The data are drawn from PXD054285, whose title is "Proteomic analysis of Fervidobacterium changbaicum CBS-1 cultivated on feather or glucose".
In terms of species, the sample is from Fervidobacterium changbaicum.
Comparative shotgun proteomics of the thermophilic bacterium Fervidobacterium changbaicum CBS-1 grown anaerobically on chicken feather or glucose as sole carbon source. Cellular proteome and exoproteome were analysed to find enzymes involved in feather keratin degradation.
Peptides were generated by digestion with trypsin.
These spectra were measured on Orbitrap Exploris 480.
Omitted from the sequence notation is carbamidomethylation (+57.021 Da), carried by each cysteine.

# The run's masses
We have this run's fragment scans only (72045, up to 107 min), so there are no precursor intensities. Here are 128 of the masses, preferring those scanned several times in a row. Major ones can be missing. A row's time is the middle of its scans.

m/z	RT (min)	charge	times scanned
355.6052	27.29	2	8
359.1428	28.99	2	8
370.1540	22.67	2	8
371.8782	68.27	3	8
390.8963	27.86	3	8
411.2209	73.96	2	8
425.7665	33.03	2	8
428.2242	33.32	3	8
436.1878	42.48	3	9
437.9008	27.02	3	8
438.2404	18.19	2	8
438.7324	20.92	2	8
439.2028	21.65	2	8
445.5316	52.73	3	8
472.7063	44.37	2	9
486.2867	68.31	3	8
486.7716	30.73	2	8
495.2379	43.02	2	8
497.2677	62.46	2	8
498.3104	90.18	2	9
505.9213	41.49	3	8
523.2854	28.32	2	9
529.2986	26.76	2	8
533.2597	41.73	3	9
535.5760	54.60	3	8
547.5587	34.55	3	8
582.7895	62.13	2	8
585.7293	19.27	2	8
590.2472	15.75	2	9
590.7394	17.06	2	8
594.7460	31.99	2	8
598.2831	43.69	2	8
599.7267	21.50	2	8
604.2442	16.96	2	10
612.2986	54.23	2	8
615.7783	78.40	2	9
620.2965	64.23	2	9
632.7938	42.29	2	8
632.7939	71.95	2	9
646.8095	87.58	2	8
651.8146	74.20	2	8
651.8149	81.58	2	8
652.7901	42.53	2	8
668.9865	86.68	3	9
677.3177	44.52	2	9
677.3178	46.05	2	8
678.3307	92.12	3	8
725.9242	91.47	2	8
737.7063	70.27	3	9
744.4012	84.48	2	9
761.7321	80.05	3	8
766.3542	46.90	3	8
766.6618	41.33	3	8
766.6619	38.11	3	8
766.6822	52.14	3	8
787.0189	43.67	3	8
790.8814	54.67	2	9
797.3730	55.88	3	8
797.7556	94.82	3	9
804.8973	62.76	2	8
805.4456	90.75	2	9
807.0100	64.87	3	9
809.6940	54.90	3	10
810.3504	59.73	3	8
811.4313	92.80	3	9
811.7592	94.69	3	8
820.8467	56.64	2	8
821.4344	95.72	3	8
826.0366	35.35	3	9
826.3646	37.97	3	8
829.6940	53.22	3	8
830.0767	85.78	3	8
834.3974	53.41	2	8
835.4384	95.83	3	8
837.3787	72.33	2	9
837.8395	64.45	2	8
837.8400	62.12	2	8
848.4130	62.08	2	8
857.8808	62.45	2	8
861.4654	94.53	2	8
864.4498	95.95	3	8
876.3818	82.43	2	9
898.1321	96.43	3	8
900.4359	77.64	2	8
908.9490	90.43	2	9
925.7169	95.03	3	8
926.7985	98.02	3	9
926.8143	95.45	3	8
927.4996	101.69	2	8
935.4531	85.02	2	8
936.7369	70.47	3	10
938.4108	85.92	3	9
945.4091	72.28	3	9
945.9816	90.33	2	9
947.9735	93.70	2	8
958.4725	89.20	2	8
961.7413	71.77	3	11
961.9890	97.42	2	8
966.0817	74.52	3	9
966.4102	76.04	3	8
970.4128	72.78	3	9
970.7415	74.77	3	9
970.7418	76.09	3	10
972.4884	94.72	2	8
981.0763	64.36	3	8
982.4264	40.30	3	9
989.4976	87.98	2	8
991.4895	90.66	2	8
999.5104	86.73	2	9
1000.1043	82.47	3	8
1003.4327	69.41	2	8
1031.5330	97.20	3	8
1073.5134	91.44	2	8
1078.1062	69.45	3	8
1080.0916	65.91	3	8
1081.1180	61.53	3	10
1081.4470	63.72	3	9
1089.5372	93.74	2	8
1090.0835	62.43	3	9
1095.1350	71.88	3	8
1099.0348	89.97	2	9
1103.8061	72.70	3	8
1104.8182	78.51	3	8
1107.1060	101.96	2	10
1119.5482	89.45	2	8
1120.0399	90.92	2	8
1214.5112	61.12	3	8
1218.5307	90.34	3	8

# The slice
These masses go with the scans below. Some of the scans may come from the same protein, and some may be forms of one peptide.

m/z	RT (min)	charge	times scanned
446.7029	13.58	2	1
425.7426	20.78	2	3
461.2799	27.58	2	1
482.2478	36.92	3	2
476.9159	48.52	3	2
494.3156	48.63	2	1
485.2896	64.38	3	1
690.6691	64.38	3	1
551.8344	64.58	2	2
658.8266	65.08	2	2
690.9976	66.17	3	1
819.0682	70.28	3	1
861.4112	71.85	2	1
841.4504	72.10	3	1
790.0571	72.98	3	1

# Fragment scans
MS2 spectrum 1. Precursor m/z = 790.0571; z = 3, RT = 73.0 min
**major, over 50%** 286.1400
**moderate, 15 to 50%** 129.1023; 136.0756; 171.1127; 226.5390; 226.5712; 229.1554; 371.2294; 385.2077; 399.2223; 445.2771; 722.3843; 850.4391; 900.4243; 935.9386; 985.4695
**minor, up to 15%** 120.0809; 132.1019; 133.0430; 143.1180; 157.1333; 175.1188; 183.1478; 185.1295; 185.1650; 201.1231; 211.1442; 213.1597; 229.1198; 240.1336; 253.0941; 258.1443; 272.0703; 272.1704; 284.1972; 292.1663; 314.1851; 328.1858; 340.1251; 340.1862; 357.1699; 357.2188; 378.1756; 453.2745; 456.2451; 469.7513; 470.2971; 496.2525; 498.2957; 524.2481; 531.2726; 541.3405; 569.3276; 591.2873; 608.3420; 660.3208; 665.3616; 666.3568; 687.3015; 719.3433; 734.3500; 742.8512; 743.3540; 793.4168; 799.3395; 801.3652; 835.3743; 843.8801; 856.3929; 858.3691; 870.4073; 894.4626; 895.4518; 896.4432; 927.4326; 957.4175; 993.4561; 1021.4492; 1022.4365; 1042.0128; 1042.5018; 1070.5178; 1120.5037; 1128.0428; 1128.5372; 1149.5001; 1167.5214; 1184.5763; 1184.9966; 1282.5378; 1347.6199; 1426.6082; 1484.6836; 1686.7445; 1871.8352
Best match: IGDLVAISDHYNGYGAGGYKGGAL
Match probability: 99%
Fragment ions: 132.10 [y1 +L]; 445.28 [y5]; 608.34 [y6 +Y]; 665.36 [y7 +G]; 722.38 [y8 +G]; 793.42 [y9 +A]; 850.44 [y10 +G]; 1070.52 [y12 +GY]; 1347.62 [y14 +YN]; 1484.68 [y15 +H]; 742.85 [y15^2]; 1686.74 [y17 +SD]; 843.88 [y17^2]; 900.42 [y18^2 +I]; 935.94 [y19^2 +A]; 985.47 [y20^2 +V]; 1042.01 [y21^2 +L]; 1128.04 [y23^2 +GD]; 171.11 [b2 +IG]; 286.14 [b3 +D]; 399.22 [b4 +L]; 498.30 [b5 +V]; 569.33 [b6 +A]; 1184.58 [b11]; 185.13 [y2-H2O]; 1167.52 [y13-NH3]; 835.37 [y17-NH3^2]; 927.43 [y19-NH3^2]; 143.12 [a2]; 258.14 [a3]; 371.23 [a4]; 470.30 [a5]; 185.17 [internal-LV-CO]; 201.12 [internal-IS]; 213.16 [internal-LV]; 229.12 [internal-DL]; 253.09 [internal-DH]; 284.20 [internal-LVA]; 292.17 [internal-YK]; 328.19 [internal-DLV]; 340.13 [internal-SDH]; 385.21 [internal-GDLV]; 136.08 [imm Y]; 743.35 [y15^2 isotope]; 1128.54 [y23^2 isotope]

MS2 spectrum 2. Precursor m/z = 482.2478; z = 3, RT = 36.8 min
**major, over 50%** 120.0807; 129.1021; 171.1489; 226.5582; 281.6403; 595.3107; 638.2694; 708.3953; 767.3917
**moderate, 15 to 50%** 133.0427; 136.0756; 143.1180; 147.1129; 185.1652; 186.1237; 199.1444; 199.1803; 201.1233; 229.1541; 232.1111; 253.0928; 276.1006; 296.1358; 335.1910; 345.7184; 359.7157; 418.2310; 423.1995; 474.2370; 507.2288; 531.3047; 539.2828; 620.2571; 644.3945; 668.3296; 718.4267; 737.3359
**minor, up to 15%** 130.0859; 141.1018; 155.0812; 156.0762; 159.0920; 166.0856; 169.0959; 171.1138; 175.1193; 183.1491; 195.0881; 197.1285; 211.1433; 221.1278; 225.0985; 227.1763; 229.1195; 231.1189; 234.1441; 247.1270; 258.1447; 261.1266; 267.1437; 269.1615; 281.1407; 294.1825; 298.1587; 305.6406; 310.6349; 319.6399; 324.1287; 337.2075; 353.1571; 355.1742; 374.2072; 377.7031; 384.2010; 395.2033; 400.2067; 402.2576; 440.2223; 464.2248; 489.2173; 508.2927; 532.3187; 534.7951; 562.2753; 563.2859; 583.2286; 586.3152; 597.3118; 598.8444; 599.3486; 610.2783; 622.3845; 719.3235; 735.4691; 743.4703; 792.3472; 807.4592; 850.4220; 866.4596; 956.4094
Best match: TGHGPGMVIIM(ox)TSK
Match probability: 99%
Fragment ions: 147.11 [y1 +K]; 234.14 [y2 +S]; 335.19 [y3 +T]; 595.31 [y5 +IM(ox)]; 298.16 [y5^2]; 708.40 [y6 +I]; 807.46 [y7 +V]; 296.14 [b3 +TGH]; 353.16 [b4 +G]; 507.23 [b6 +PG]; 638.27 [b7 +M]; 319.64 [b7^2]; 737.34 [b8 +V]; 850.42 [b9 +I]; 129.10 [y1-H2O]; 130.09 [y1-NH3]; 159.09 [y3-H2O^2]; 418.23 [y4-CH4SO]; 644.39 [y6-CH4SO]; 489.22 [b6-H2O]; 620.26 [b7-H2O]; 310.63 [b7-H2O^2]; 719.32 [b8-H2O]; 610.28 [a7]; 374.21 [internal-IIM(ox)]

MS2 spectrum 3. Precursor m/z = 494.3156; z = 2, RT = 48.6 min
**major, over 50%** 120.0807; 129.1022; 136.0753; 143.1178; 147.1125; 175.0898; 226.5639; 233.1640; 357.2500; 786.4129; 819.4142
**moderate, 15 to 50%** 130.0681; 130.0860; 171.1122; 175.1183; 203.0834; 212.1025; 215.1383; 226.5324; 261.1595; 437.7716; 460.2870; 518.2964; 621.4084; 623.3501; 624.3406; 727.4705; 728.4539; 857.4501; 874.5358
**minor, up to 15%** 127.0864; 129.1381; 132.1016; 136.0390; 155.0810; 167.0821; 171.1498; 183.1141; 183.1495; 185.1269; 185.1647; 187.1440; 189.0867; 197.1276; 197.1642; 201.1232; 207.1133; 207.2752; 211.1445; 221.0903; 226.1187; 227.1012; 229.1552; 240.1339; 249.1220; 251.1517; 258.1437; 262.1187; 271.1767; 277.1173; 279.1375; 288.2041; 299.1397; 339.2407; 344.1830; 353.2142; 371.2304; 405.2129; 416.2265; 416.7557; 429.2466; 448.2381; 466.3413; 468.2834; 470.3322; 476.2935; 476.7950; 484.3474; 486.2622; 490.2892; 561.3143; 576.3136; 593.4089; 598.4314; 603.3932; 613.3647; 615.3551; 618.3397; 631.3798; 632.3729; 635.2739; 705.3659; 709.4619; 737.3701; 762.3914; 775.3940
Best match: LFEKIPIK
Match probability: 99%
Fragment ions: 147.11 [y1 +K]; 357.25 [y3 +PI]; 470.33 [y4 +I]; 598.43 [y5 +K]; 727.47 [y6 +E]; 874.54 [y7 +F]; 437.77 [y7^2]; 261.16 [b2 +LF]; 518.30 [b4 +EK]; 631.38 [b5 +I]; 129.10 [y1-H2O]; 130.09 [y1-NH3]; 339.24 [y3-H2O]; 709.46 [y6-H2O]; 613.36 [b5-H2O]; 233.16 [a2]; 371.23 [internal-EKI]; 405.21 [internal-FEK]; 468.28 [internal-EKIP]; 120.08 [imm F]

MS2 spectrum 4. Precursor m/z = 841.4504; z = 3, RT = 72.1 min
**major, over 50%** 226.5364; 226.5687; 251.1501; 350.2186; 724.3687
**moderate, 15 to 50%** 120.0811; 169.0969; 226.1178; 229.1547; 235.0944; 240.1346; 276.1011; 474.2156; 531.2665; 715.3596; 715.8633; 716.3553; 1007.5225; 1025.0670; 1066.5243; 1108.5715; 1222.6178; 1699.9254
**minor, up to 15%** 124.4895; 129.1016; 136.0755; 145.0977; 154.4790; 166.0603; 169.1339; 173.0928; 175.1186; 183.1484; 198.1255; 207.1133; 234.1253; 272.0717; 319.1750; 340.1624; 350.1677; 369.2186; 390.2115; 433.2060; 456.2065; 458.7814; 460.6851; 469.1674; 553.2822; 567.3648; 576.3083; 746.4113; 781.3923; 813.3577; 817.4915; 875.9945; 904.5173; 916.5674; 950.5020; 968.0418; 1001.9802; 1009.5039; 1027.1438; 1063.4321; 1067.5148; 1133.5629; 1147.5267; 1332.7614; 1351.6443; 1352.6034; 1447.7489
Best match: LHVPVTAVVPAHLTGSGIGAGNPAATD
Match probability: 90%
Fragment ions: 235.09 [y2 +TD]; 474.22 [y5 +PAA]; 251.15 [b2 +LH]; 350.22 [b3 +V]; 817.49 [b8]; 916.57 [b9 +V]; 458.78 [b9^2]; 968.04 [b21^2]; 1025.07 [b22^2 +N]; 456.21 [y5-H2O]; 240.13 [internal-PAA]; 340.16 [internal-AGNP]

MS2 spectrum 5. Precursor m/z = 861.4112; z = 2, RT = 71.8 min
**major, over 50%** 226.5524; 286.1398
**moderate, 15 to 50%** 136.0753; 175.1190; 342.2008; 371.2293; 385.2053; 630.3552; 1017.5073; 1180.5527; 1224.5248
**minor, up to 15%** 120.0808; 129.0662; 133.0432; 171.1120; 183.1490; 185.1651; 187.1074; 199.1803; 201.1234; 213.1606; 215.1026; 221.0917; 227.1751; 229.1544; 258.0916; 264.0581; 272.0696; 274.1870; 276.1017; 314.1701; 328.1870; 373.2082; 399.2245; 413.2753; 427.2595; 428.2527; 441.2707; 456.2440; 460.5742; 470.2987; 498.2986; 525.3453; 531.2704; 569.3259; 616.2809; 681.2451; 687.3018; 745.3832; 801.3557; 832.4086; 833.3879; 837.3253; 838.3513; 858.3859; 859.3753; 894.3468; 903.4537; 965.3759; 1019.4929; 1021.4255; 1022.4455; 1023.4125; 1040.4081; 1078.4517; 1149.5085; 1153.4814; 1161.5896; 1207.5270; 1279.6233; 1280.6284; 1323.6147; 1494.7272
Compared with scan 1, the neutral mass is about 646.34 Da lighter. Shared peaks include that scan's b2, b3, b4, b5 and b6. Moved by the same mass: scan 1's y15 to 838.35 (y8 here), y17 to 1040.41 (y10 here).
Best match: IGDLVAISDHYNGYGAG
Match probability: 90%
Fragment ions: 838.35 [y8]; 1040.41 [y10 +SD]; 1153.48 [y11 +I]; 1224.52 [y12 +A]; 1323.61 [y13 +V]; 171.11 [b2 +IG]; 286.14 [b3 +D]; 399.22 [b4 +L]; 498.30 [b5 +V]; 569.33 [b6 +A]; 129.07 [y2-H2O]; 1280.63 [b12-H2O]; 371.23 [a4]; 470.30 [a5]; 328.19 [internal-DLV]; 385.21 [internal-GDLV]; 136.08 [imm Y]

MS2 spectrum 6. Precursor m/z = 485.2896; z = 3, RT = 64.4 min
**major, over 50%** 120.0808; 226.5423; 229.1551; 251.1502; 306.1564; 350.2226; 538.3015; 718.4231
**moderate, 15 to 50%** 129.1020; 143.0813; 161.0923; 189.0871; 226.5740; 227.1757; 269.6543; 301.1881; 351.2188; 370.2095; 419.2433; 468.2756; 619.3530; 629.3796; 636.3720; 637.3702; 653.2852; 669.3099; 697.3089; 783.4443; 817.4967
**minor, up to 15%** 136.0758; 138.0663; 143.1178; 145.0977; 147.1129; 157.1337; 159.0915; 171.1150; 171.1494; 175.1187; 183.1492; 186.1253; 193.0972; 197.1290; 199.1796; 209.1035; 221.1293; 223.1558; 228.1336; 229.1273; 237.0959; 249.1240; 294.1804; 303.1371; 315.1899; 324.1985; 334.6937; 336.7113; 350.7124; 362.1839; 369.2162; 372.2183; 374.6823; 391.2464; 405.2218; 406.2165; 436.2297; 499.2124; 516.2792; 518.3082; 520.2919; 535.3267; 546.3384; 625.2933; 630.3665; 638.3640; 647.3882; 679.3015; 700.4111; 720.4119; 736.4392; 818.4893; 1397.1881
Against scan 4, this peptide measures about 1068.48 Da lighter. The peaks in common include that scan's b2, b3 and b8.
Best match: LHVPVTAVVPAHLT
Match probability: 99%
Fragment ions: 370.21 [y3 +HLT]; 221.13 [y4^2 +A]; 538.30 [y5 +P]; 269.65 [y5^2]; 637.37 [y6 +V]; 736.44 [y7 +V]; 251.15 [b2 +LH]; 350.22 [b3 +V]; 546.34 [b5 +PV]; 647.39 [b6 +T]; 324.20 [b6^2]; 718.42 [b7 +A]; 817.50 [b8 +V]; 520.29 [y5-H2O]; 619.35 [y6-H2O]; 629.38 [b6-H2O]; 315.19 [b6-H2O^2]; 700.41 [b7-H2O]; 350.71 [b7-H2O^2]; 223.16 [a2]; 306.16 [internal-PAH]; 369.22 [internal-PVTA]; 419.24 [internal-PAHL]

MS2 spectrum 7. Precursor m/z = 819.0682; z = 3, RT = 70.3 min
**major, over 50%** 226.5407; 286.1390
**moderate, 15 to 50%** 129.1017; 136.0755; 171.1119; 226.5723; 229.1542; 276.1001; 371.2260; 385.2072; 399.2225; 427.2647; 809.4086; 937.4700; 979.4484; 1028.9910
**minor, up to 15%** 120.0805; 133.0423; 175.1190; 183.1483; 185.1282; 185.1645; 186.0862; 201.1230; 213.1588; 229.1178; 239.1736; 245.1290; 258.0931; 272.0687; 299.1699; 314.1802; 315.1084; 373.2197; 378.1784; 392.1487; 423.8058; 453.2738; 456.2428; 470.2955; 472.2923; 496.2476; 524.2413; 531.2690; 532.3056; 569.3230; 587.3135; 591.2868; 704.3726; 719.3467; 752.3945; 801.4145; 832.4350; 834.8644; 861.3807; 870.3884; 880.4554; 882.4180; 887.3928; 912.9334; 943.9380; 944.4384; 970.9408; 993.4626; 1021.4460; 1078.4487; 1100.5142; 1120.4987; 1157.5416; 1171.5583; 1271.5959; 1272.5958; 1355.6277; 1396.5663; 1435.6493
Compared with scan 1, this peptide measures about 87.03 Da heavier. The peaks in common include that scan's b2, b3, b4 and b6. Moved by the same mass: scan 1's y5 to 532.31 (y6 here), y7 to 752.39 (y8 here), y8 to 809.41 (y9 here), y9 to 880.46 (y10 here), y10 to 937.47 (y11 here).
Best match: IGDLVAISDHYNGYGAGGYKGGALS
Match probability: 99%
Fragment ions: 532.31 [y6]; 752.39 [y8 +GY]; 809.41 [y9 +G]; 880.46 [y10 +A]; 937.47 [y11 +G]; 1157.54 [y13 +GY]; 1271.60 [y14 +N]; 887.39 [y18^2]; 943.94 [y19^2 +I]; 979.45 [y20^2 +A]; 1028.99 [y21^2 +V]; 1171.56 [y24^2 +GDL]; 171.11 [b2 +IG]; 286.14 [b3 +D]; 399.22 [b4 +L]; 569.32 [b6 +VA]; 201.12 [y2-H2O]; 834.86 [y17-H2O^2]; 970.94 [y20-NH3^2]; 371.23 [a4]; 186.09 [internal-GAG]; 299.17 [internal-GGAL]; 314.18 [internal-KGGA]; 385.21 [internal-GDLV]; 136.08 [imm Y]; 944.44 [y19^2 isotope]; 1272.60 [y14 isotope]

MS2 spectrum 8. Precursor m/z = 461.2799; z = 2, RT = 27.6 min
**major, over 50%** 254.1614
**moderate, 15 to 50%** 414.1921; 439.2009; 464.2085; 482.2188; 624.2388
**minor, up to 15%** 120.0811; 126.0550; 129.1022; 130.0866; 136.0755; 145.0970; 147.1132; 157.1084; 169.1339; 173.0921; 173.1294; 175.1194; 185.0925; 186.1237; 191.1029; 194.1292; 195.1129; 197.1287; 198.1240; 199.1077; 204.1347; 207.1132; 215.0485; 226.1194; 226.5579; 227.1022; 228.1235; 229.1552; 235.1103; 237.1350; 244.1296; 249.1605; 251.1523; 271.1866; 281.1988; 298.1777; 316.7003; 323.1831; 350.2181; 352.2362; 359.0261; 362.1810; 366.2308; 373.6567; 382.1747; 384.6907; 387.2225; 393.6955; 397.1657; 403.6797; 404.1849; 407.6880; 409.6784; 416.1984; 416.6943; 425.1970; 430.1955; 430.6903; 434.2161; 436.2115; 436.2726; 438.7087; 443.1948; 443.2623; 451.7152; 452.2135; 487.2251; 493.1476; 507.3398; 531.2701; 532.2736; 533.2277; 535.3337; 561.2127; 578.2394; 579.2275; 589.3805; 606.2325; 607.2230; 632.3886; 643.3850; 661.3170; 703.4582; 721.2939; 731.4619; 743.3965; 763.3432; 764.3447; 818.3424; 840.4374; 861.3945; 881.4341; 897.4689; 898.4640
Best match: GKLHVPVTA
Match probability: 40%
Fragment ions: 191.10 [y2 +TA]; 387.22 [y4 +PV]; 186.12 [b2 +GK]; 436.27 [b4 +LH]; 535.33 [b5 +V]; 632.39 [b6 +P]; 316.70 [b6^2]; 731.46 [b7 +V]; 366.23 [b7^2]; 173.09 [y2-H2O]; 281.20 [b3-H2O]; 507.34 [a5]; 703.46 [a7]

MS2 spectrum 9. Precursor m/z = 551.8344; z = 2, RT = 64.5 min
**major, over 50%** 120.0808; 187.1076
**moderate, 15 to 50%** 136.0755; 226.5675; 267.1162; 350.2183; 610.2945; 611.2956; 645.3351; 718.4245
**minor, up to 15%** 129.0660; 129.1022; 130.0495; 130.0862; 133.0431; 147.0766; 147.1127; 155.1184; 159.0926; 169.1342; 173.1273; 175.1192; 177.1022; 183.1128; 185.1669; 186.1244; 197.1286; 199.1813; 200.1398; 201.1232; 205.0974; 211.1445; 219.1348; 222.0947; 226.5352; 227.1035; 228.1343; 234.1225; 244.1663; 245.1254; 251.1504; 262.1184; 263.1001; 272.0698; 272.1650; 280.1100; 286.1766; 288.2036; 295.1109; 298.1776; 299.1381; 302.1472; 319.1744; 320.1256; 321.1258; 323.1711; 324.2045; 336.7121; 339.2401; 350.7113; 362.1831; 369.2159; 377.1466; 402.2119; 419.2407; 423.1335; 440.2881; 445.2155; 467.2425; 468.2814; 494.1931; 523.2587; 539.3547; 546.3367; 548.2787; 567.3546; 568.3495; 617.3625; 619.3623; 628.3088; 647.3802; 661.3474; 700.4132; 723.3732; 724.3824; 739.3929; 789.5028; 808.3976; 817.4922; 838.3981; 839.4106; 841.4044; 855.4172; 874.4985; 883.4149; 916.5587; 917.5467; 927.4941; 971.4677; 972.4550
Compared with scan 6, this peptide measures about 351.19 Da lighter. The peaks in common include that scan's b2, b3, b5, b6, b7 and b8. Moved by the same mass: scan 6's y5 to 187.11 (y2 here), y6 to 286.18 (y3 here).
Best match: LHVPVTAVVPA
Match probability: 99%
Fragment ions: 187.11 [y2 +PA]; 286.18 [y3 +V]; 251.15 [b2 +LH]; 350.22 [b3 +V]; 546.34 [b5 +PV]; 647.38 [b6 +T]; 718.42 [b7 +A]; 817.49 [b8 +V]; 916.56 [b9 +V]; 700.41 [b7-H2O]; 350.71 [b7-H2O^2]; 789.50 [a8]; 298.18 [internal-PVT]; 369.22 [internal-PVTA]; 468.28 [internal-PVTAV]

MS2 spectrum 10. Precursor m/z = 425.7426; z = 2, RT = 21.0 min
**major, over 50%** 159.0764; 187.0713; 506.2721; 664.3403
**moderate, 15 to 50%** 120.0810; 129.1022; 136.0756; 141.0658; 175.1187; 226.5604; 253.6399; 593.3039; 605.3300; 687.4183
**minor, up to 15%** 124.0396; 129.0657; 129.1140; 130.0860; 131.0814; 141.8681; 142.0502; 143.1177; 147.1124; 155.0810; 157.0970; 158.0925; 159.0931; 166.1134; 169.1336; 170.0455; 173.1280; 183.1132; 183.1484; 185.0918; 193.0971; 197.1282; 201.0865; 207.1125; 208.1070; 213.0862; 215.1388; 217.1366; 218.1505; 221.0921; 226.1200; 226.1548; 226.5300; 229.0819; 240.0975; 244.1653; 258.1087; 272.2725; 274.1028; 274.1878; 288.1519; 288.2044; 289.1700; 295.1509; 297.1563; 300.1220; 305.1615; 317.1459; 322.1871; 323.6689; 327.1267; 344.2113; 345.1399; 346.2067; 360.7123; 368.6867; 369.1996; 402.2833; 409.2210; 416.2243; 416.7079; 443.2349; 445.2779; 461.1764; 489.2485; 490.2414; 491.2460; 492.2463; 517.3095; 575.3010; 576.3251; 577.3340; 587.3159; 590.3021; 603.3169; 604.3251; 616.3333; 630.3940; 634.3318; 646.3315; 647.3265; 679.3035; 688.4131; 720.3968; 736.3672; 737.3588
Best match: YGLDKVR
Match probability: 90%
Fragment ions: 175.12 [y1 +R]; 274.19 [y2 +V]; 402.28 [y3 +K]; 517.31 [y4 +D]; 630.39 [y5 +L]; 687.42 [y6 +G]; 344.21 [y6^2]; 221.09 [b2 +YG]; 158.09 [y1-NH3]; 193.10 [a2]; 129.11 [imm R]; 136.08 [imm Y]

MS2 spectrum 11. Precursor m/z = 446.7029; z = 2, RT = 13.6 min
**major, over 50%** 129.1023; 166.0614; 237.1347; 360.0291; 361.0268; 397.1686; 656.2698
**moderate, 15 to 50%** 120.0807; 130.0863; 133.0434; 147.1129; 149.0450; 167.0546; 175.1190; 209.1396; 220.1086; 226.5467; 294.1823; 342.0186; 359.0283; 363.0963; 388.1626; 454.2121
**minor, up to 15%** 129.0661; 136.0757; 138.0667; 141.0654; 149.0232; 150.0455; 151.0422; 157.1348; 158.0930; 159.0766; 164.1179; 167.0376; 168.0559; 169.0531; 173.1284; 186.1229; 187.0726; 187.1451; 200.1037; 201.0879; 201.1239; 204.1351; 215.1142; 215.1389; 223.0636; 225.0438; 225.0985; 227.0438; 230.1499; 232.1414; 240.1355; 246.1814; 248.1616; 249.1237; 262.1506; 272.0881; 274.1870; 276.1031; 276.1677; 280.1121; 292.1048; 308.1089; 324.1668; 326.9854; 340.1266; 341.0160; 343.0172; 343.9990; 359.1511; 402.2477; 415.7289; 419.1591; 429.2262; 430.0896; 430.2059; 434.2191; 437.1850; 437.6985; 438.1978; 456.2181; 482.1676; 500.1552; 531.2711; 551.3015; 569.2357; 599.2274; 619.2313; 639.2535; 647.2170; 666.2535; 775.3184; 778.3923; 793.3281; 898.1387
Best match: VHSDCFK
Match probability: 99%
Fragment ions: 147.11 [y1 +K]; 294.18 [y2 +F]; 454.21 [y3 +C]; 569.24 [y4 +D]; 656.27 [y5 +S]; 793.33 [y6 +H]; 397.17 [y6^2]; 237.13 [b2 +VH]; 324.17 [b3 +S]; 599.23 [b5 +DC]; 129.10 [y1-H2O]; 130.09 [y1-NH3]; 437.19 [y3-NH3]; 775.32 [y6-H2O]; 388.16 [y6-H2O^2]; 209.14 [a2]; 437.70 [parent-H2O^2]; 340.13 [internal-HSD]; 363.10 [internal-SDC]; 500.16 [internal-HSDC]; 120.08 [imm F]; 133.04 [imm C(cam)]; 438.20 [parent-H2O^2 isotope]

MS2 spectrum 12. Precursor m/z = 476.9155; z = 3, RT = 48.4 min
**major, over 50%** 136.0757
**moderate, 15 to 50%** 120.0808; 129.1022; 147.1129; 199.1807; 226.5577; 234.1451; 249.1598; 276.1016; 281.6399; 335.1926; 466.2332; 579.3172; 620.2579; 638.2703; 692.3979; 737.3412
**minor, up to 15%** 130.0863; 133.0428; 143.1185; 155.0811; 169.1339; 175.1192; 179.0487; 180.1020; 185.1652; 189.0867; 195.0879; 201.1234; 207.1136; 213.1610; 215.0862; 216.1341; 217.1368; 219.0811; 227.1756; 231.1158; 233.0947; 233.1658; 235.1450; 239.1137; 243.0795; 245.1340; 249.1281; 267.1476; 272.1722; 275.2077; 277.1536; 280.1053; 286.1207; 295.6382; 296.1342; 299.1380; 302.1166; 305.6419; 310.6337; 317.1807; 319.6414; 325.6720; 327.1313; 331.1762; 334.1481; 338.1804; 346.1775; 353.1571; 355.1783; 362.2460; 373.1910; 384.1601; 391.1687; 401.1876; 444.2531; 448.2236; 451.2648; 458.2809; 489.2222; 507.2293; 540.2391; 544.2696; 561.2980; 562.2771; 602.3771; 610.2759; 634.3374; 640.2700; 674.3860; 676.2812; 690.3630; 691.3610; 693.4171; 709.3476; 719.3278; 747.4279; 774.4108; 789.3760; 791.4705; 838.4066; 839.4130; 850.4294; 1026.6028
Compared with scan 2, the neutral mass is about 16.00 Da lighter. The peaks in common include that scan's b6, b7, b7^2, b8, b9, y1, y2 and y3. Shifted by that mass: scan 2's y5 to 579.32, y6 to 692.40, y7 to 791.47.
Best match: TGHGPGMVIIMTSK
Match probability: 99%
Fragment ions: 147.11 [y1 +K]; 234.15 [y2 +S]; 335.19 [y3 +T]; 466.23 [y4 +M]; 579.32 [y5 +I]; 692.40 [y6 +I]; 791.47 [y7 +V]; 296.13 [b3 +TGH]; 353.16 [b4 +G]; 507.23 [b6 +PG]; 638.27 [b7 +M]; 319.64 [b7^2]; 737.34 [b8 +V]; 850.43 [b9 +I]; 129.10 [y1-H2O]; 130.09 [y1-NH3]; 216.13 [y2-H2O]; 317.18 [y3-H2O]; 448.22 [y4-H2O]; 674.39 [y6-H2O]; 489.22 [b6-H2O]; 620.26 [b7-H2O]; 310.63 [b7-H2O^2]; 719.33 [b8-H2O]; 610.28 [a7]; 709.35 [a8]; 286.12 [internal-PGM]; 346.18 [internal-IMT]

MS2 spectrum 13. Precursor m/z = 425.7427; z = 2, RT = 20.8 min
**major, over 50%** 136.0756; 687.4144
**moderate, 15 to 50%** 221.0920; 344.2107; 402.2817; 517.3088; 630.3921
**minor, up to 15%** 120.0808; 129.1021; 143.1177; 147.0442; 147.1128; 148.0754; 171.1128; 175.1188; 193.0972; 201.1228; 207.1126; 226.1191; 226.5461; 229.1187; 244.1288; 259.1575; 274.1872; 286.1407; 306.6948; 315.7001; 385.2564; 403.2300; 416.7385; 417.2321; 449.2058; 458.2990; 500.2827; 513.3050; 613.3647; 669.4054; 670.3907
Same precursor as scan 10 and at about the same time. The peaks in common include scan 10's b2, y1, y2, y3, y4, y5, y6 and y6^2.
Best match: YGLDKVR
Match probability: 99%
Fragment ions: 175.12 [y1 +R]; 274.19 [y2 +V]; 402.28 [y3 +K]; 517.31 [y4 +D]; 259.16 [y4^2]; 630.39 [y5 +L]; 315.70 [y5^2]; 687.41 [y6 +G]; 344.21 [y6^2]; 221.09 [b2 +YG]; 449.21 [b4 +LD]; 385.26 [y3-NH3]; 500.28 [y4-NH3]; 613.36 [y5-NH3]; 306.69 [y5-H2O^2]; 669.41 [y6-H2O]; 670.39 [y6-NH3]; 193.10 [a2]; 416.74 [parent-H2O^2]; 417.23 [parent-NH3^2]; 143.12 [internal-GL-CO]; 171.11 [internal-GL]; 201.12 [internal-LD-CO]; 229.12 [internal-LD]; 244.13 [internal-DK]; 286.14 [internal-GLD]; 136.08 [imm Y]

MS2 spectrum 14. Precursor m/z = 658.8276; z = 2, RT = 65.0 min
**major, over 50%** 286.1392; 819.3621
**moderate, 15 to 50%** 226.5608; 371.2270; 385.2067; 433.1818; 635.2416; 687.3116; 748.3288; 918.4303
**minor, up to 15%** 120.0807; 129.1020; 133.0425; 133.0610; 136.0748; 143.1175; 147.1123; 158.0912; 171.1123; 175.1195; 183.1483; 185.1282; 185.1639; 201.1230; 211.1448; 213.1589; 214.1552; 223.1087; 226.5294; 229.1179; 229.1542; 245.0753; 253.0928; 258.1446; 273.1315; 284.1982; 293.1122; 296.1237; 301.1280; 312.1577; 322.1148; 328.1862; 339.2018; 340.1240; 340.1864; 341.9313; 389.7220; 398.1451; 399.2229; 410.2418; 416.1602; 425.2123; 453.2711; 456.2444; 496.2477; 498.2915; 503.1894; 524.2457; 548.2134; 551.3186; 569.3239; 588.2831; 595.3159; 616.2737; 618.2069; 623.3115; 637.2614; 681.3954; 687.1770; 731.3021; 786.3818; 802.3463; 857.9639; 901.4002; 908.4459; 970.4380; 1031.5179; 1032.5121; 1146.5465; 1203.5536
Against scan 5, this peptide measures about 405.17 Da lighter. The peaks in common include scan 5's b2, b3, b4, b5 and b6. Moved by the same mass: that scan's y8 to 433.18 (y3 here), y10 to 635.24 (y5 here), y11 to 748.33 (y6 here), y12 to 819.36 (y7 here), y13 to 918.43 (y8 here).
Best match: IGDLVAISDHYN
Match probability: 99%
Fragment ions: 133.06 [y1 +N]; 296.12 [y2 +Y]; 433.18 [y3 +H]; 548.21 [y4 +D]; 635.24 [y5 +S]; 748.33 [y6 +I]; 819.36 [y7 +A]; 918.43 [y8 +V]; 1031.52 [y9 +L]; 1146.55 [y10 +D]; 1203.55 [y11 +G]; 171.11 [b2 +IG]; 286.14 [b3 +D]; 399.22 [b4 +L]; 498.29 [b5 +V]; 569.32 [b6 +A]; 416.16 [y3-NH3]; 731.30 [y6-NH3]; 901.40 [y8-NH3]; 551.32 [b6-H2O]; 143.12 [a2]; 258.14 [a3]; 371.23 [a4]; 185.13 [internal-AI]; 185.16 [internal-LV-CO]; 201.12 [internal-IS]; 213.16 [internal-LV]; 229.12 [internal-DL]; 253.09 [internal-DH]; 284.20 [internal-LVA]; 301.13 [internal-HY]; 322.11 [internal-SDH-H2O]; 328.19 [internal-DLV]; 340.12 [internal-SDH]; 385.21 [internal-GDLV]; 503.19 [internal-SDHY]; 136.07 [imm Y]; 1032.51 [y9 isotope]

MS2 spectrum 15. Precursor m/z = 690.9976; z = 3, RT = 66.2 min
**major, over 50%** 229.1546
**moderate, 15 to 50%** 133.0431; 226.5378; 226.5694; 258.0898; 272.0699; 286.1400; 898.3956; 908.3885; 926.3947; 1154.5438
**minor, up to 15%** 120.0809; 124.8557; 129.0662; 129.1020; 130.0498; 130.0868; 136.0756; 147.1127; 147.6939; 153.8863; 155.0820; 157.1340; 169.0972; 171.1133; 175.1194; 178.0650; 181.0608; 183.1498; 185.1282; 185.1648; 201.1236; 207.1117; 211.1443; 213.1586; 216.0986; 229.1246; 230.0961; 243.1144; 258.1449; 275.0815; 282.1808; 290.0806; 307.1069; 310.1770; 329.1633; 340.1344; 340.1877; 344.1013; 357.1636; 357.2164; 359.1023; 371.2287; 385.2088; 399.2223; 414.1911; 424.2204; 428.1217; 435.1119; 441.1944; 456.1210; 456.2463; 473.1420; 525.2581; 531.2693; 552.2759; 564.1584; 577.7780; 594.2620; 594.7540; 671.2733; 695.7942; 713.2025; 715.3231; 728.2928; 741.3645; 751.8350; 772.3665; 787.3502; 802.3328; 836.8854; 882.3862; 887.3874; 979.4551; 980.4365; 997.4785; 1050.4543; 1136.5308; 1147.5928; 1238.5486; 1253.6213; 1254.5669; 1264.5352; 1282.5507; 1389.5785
Compared with scan 1, this peptide measures about 297.18 Da lighter. Recurring here: that scan's b2, b3 and b4. Shifted by that mass, divided by the ion's charge: that scan's y14 to 1050.45 (y10 here), y15^2 to 594.26 (y11^2 here), y17 to 1389.58 (y13 here), y18^2 to 751.84 (y14^2 here), y19^2 to 787.35 (y15^2 here).
Best match: IGDLVAISDHYN(deam)GYGAGGYK
Match probability: 99%
Fragment ions: 147.11 [y1 +K]; 310.18 [y2 +Y]; 424.22 [y4 +GG]; 552.28 [y6 +GA]; 772.37 [y8 +GY]; 887.39 [y9 +N(deam)]; 1050.45 [y10 +Y]; 594.26 [y11^2 +H]; 1389.58 [y13 +SD]; 751.84 [y14^2 +I]; 787.35 [y15^2 +A]; 836.89 [y16^2 +V]; 979.46 [y19^2 +GDL]; 171.11 [b2 +IG]; 286.14 [b3 +D]; 399.22 [b4 +L]; 129.10 [y1-H2O]; 130.09 [y1-NH3]; 258.14 [a3]; 371.23 [a4]; 385.21 [internal-GDLV]; 136.08 [imm Y]

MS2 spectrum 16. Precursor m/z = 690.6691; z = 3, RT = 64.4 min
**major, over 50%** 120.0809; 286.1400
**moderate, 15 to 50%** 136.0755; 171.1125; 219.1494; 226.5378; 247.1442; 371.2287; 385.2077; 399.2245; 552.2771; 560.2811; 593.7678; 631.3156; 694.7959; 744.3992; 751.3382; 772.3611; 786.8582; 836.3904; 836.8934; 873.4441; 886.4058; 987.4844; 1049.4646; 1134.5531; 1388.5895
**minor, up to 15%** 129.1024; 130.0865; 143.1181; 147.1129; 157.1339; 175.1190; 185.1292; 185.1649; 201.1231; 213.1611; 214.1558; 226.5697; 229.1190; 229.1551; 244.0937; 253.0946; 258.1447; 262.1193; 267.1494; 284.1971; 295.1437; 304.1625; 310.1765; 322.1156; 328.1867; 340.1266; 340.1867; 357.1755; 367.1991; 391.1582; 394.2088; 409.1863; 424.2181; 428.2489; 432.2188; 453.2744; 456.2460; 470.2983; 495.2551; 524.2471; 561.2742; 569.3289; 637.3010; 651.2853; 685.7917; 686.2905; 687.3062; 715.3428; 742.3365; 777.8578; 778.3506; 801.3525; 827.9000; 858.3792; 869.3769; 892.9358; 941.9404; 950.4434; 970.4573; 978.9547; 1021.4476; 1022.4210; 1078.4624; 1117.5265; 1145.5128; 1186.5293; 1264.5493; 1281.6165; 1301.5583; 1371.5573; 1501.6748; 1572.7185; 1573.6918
Relative to scan 15, the neutral mass is about 0.99 Da lighter. The peaks in common include scan 15's b2, b3, b4, y1, y2, y4, y6 and y8. Shifted by that mass, divided by the ion's charge: that scan's y9 to 886.41, y10 to 1049.46, y11^2 to 593.77, y13 to 1388.59, y14^2 to 751.34.
Best match: IGDLVAISDHYNGYGAGGYK
Match probability: 99%
Fragment ions: 147.11 [y1 +K]; 310.18 [y2 +Y]; 367.20 [y3 +G]; 424.22 [y4 +G]; 495.26 [y5 +A]; 552.28 [y6 +G]; 715.34 [y7 +Y]; 772.36 [y8 +G]; 886.41 [y9 +N]; 1049.46 [y10 +Y]; 1186.53 [y11 +H]; 593.77 [y11^2]; 1301.56 [y12 +D]; 651.29 [y12^2]; 1388.59 [y13 +S]; 694.80 [y13^2]; 1501.67 [y14 +I]; 751.34 [y14^2]; 1572.72 [y15 +A]; 786.86 [y15^2]; 836.39 [y16^2 +V]; 892.94 [y17^2 +L]; 950.44 [y18^2 +D]; 978.95 [y19^2 +G]; 171.11 [b2 +IG]; 286.14 [b3 +D]; 399.22 [b4 +L]; 569.33 [b6 +VA]; 129.10 [y1-H2O]; 130.09 [y1-NH3]; 869.38 [y9-NH3]; 1371.56 [y13-NH3]; 685.79 [y13-H2O^2]; 686.29 [y13-NH3^2]; 742.34 [y14-H2O^2]; 777.86 [y15-H2O^2]; 778.35 [y15-NH3^2]; 941.94 [y18-NH3^2]; 970.46 [y19-NH3^2]; 1281.62 [b12-NH3]; 143.12 [a2]; 258.14 [a3]; 371.23 [a4]; 157.13 [internal-AI-CO]; 185.13 [internal-AI]; 185.16 [internal-LV-CO]; 201.12 [internal-IS]; 213.16 [internal-LV]; 229.12 [internal-DL]; 253.09 [internal-DH]; 284.20 [internal-LVA]; 322.12 [internal-SDH-H2O]; 328.19 [internal-DLV]; 340.13 [internal-SDH]; 385.21 [internal-GDLV]; 136.08 [imm Y]; 836.89 [y16^2 isotope]
Likely co-fragmented peptide: VFFNELAQQER, charge 2, m/z 690.85; its peaks: 175.12 [y1]; 247.14 [b2]; 304.16 [y2]; 432.22 [y3]; 560.28 [y4]; 631.32 [y5]; 637.30 [b5]; 744.40 [y6]; 873.44 [y7]; 987.48 [y8]; 1134.55 [y9]

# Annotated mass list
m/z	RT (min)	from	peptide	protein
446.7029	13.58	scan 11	VHSDCFK	DUF4438 domain-containing protein (A0AAE5XDD6)
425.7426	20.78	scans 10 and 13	YGLDKVR	DUF4438 domain-containing protein (A0AAE5XDD6)
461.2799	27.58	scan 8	GKLHVPVTA (only a guess)	DUF4438 domain-containing protein (A0AAE5XDD6), if the peptide is right
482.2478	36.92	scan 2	TGHGPGMVIIM(ox)TSK	DUF4438 domain-containing protein (A0AAE5XDD6)
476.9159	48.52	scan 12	TGHGPGMVIIMTSK	DUF4438 domain-containing protein (A0AAE5XDD6)
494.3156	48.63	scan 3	LFEKIPIK	DUF4438 domain-containing protein (A0AAE5XDD6)
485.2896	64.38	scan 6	LHVPVTAVVPAHLT	DUF4438 domain-containing protein (A0AAE5XDD6)
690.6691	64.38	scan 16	IGDLVAISDHYNGYGAGGYK	DUF4438 domain-containing protein (A0AAE5XDD6)
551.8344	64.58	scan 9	LHVPVTAVVPA	DUF4438 domain-containing protein (A0AAE5XDD6)
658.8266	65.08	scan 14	IGDLVAISDHYN	DUF4438 domain-containing protein (A0AAE5XDD6)
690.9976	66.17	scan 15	IGDLVAISDHYN(deam)GYGAGGYK	DUF4438 domain-containing protein (A0AAE5XDD6)
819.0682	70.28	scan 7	IGDLVAISDHYNGYGAGGYKGGALS	DUF4438 domain-containing protein (A0AAE5XDD6)
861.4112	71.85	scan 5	IGDLVAISDHYNGYGAG	DUF4438 domain-containing protein (A0AAE5XDD6)
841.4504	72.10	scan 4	LHVPVTAVVPAHLTGSGIGAGNPAATD	DUF4438 domain-containing protein (A0AAE5XDD6)
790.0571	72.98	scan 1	IGDLVAISDHYNGYGAGGYKGGAL	DUF4438 domain-containing protein (A0AAE5XDD6)

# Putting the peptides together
- Scans 1, 2, 3, 4, 5, 6, 7, 9, 10, 11, 12, 13, 14, 15 and 16: 12 peptides of DUF4438 domain-containing protein (CBS1_09880, A0AAE5XDD6). These scans cover residues 165-172, 178-204, 218-249 and 254-274 of its 294 residues. Scan 8 may belong here too.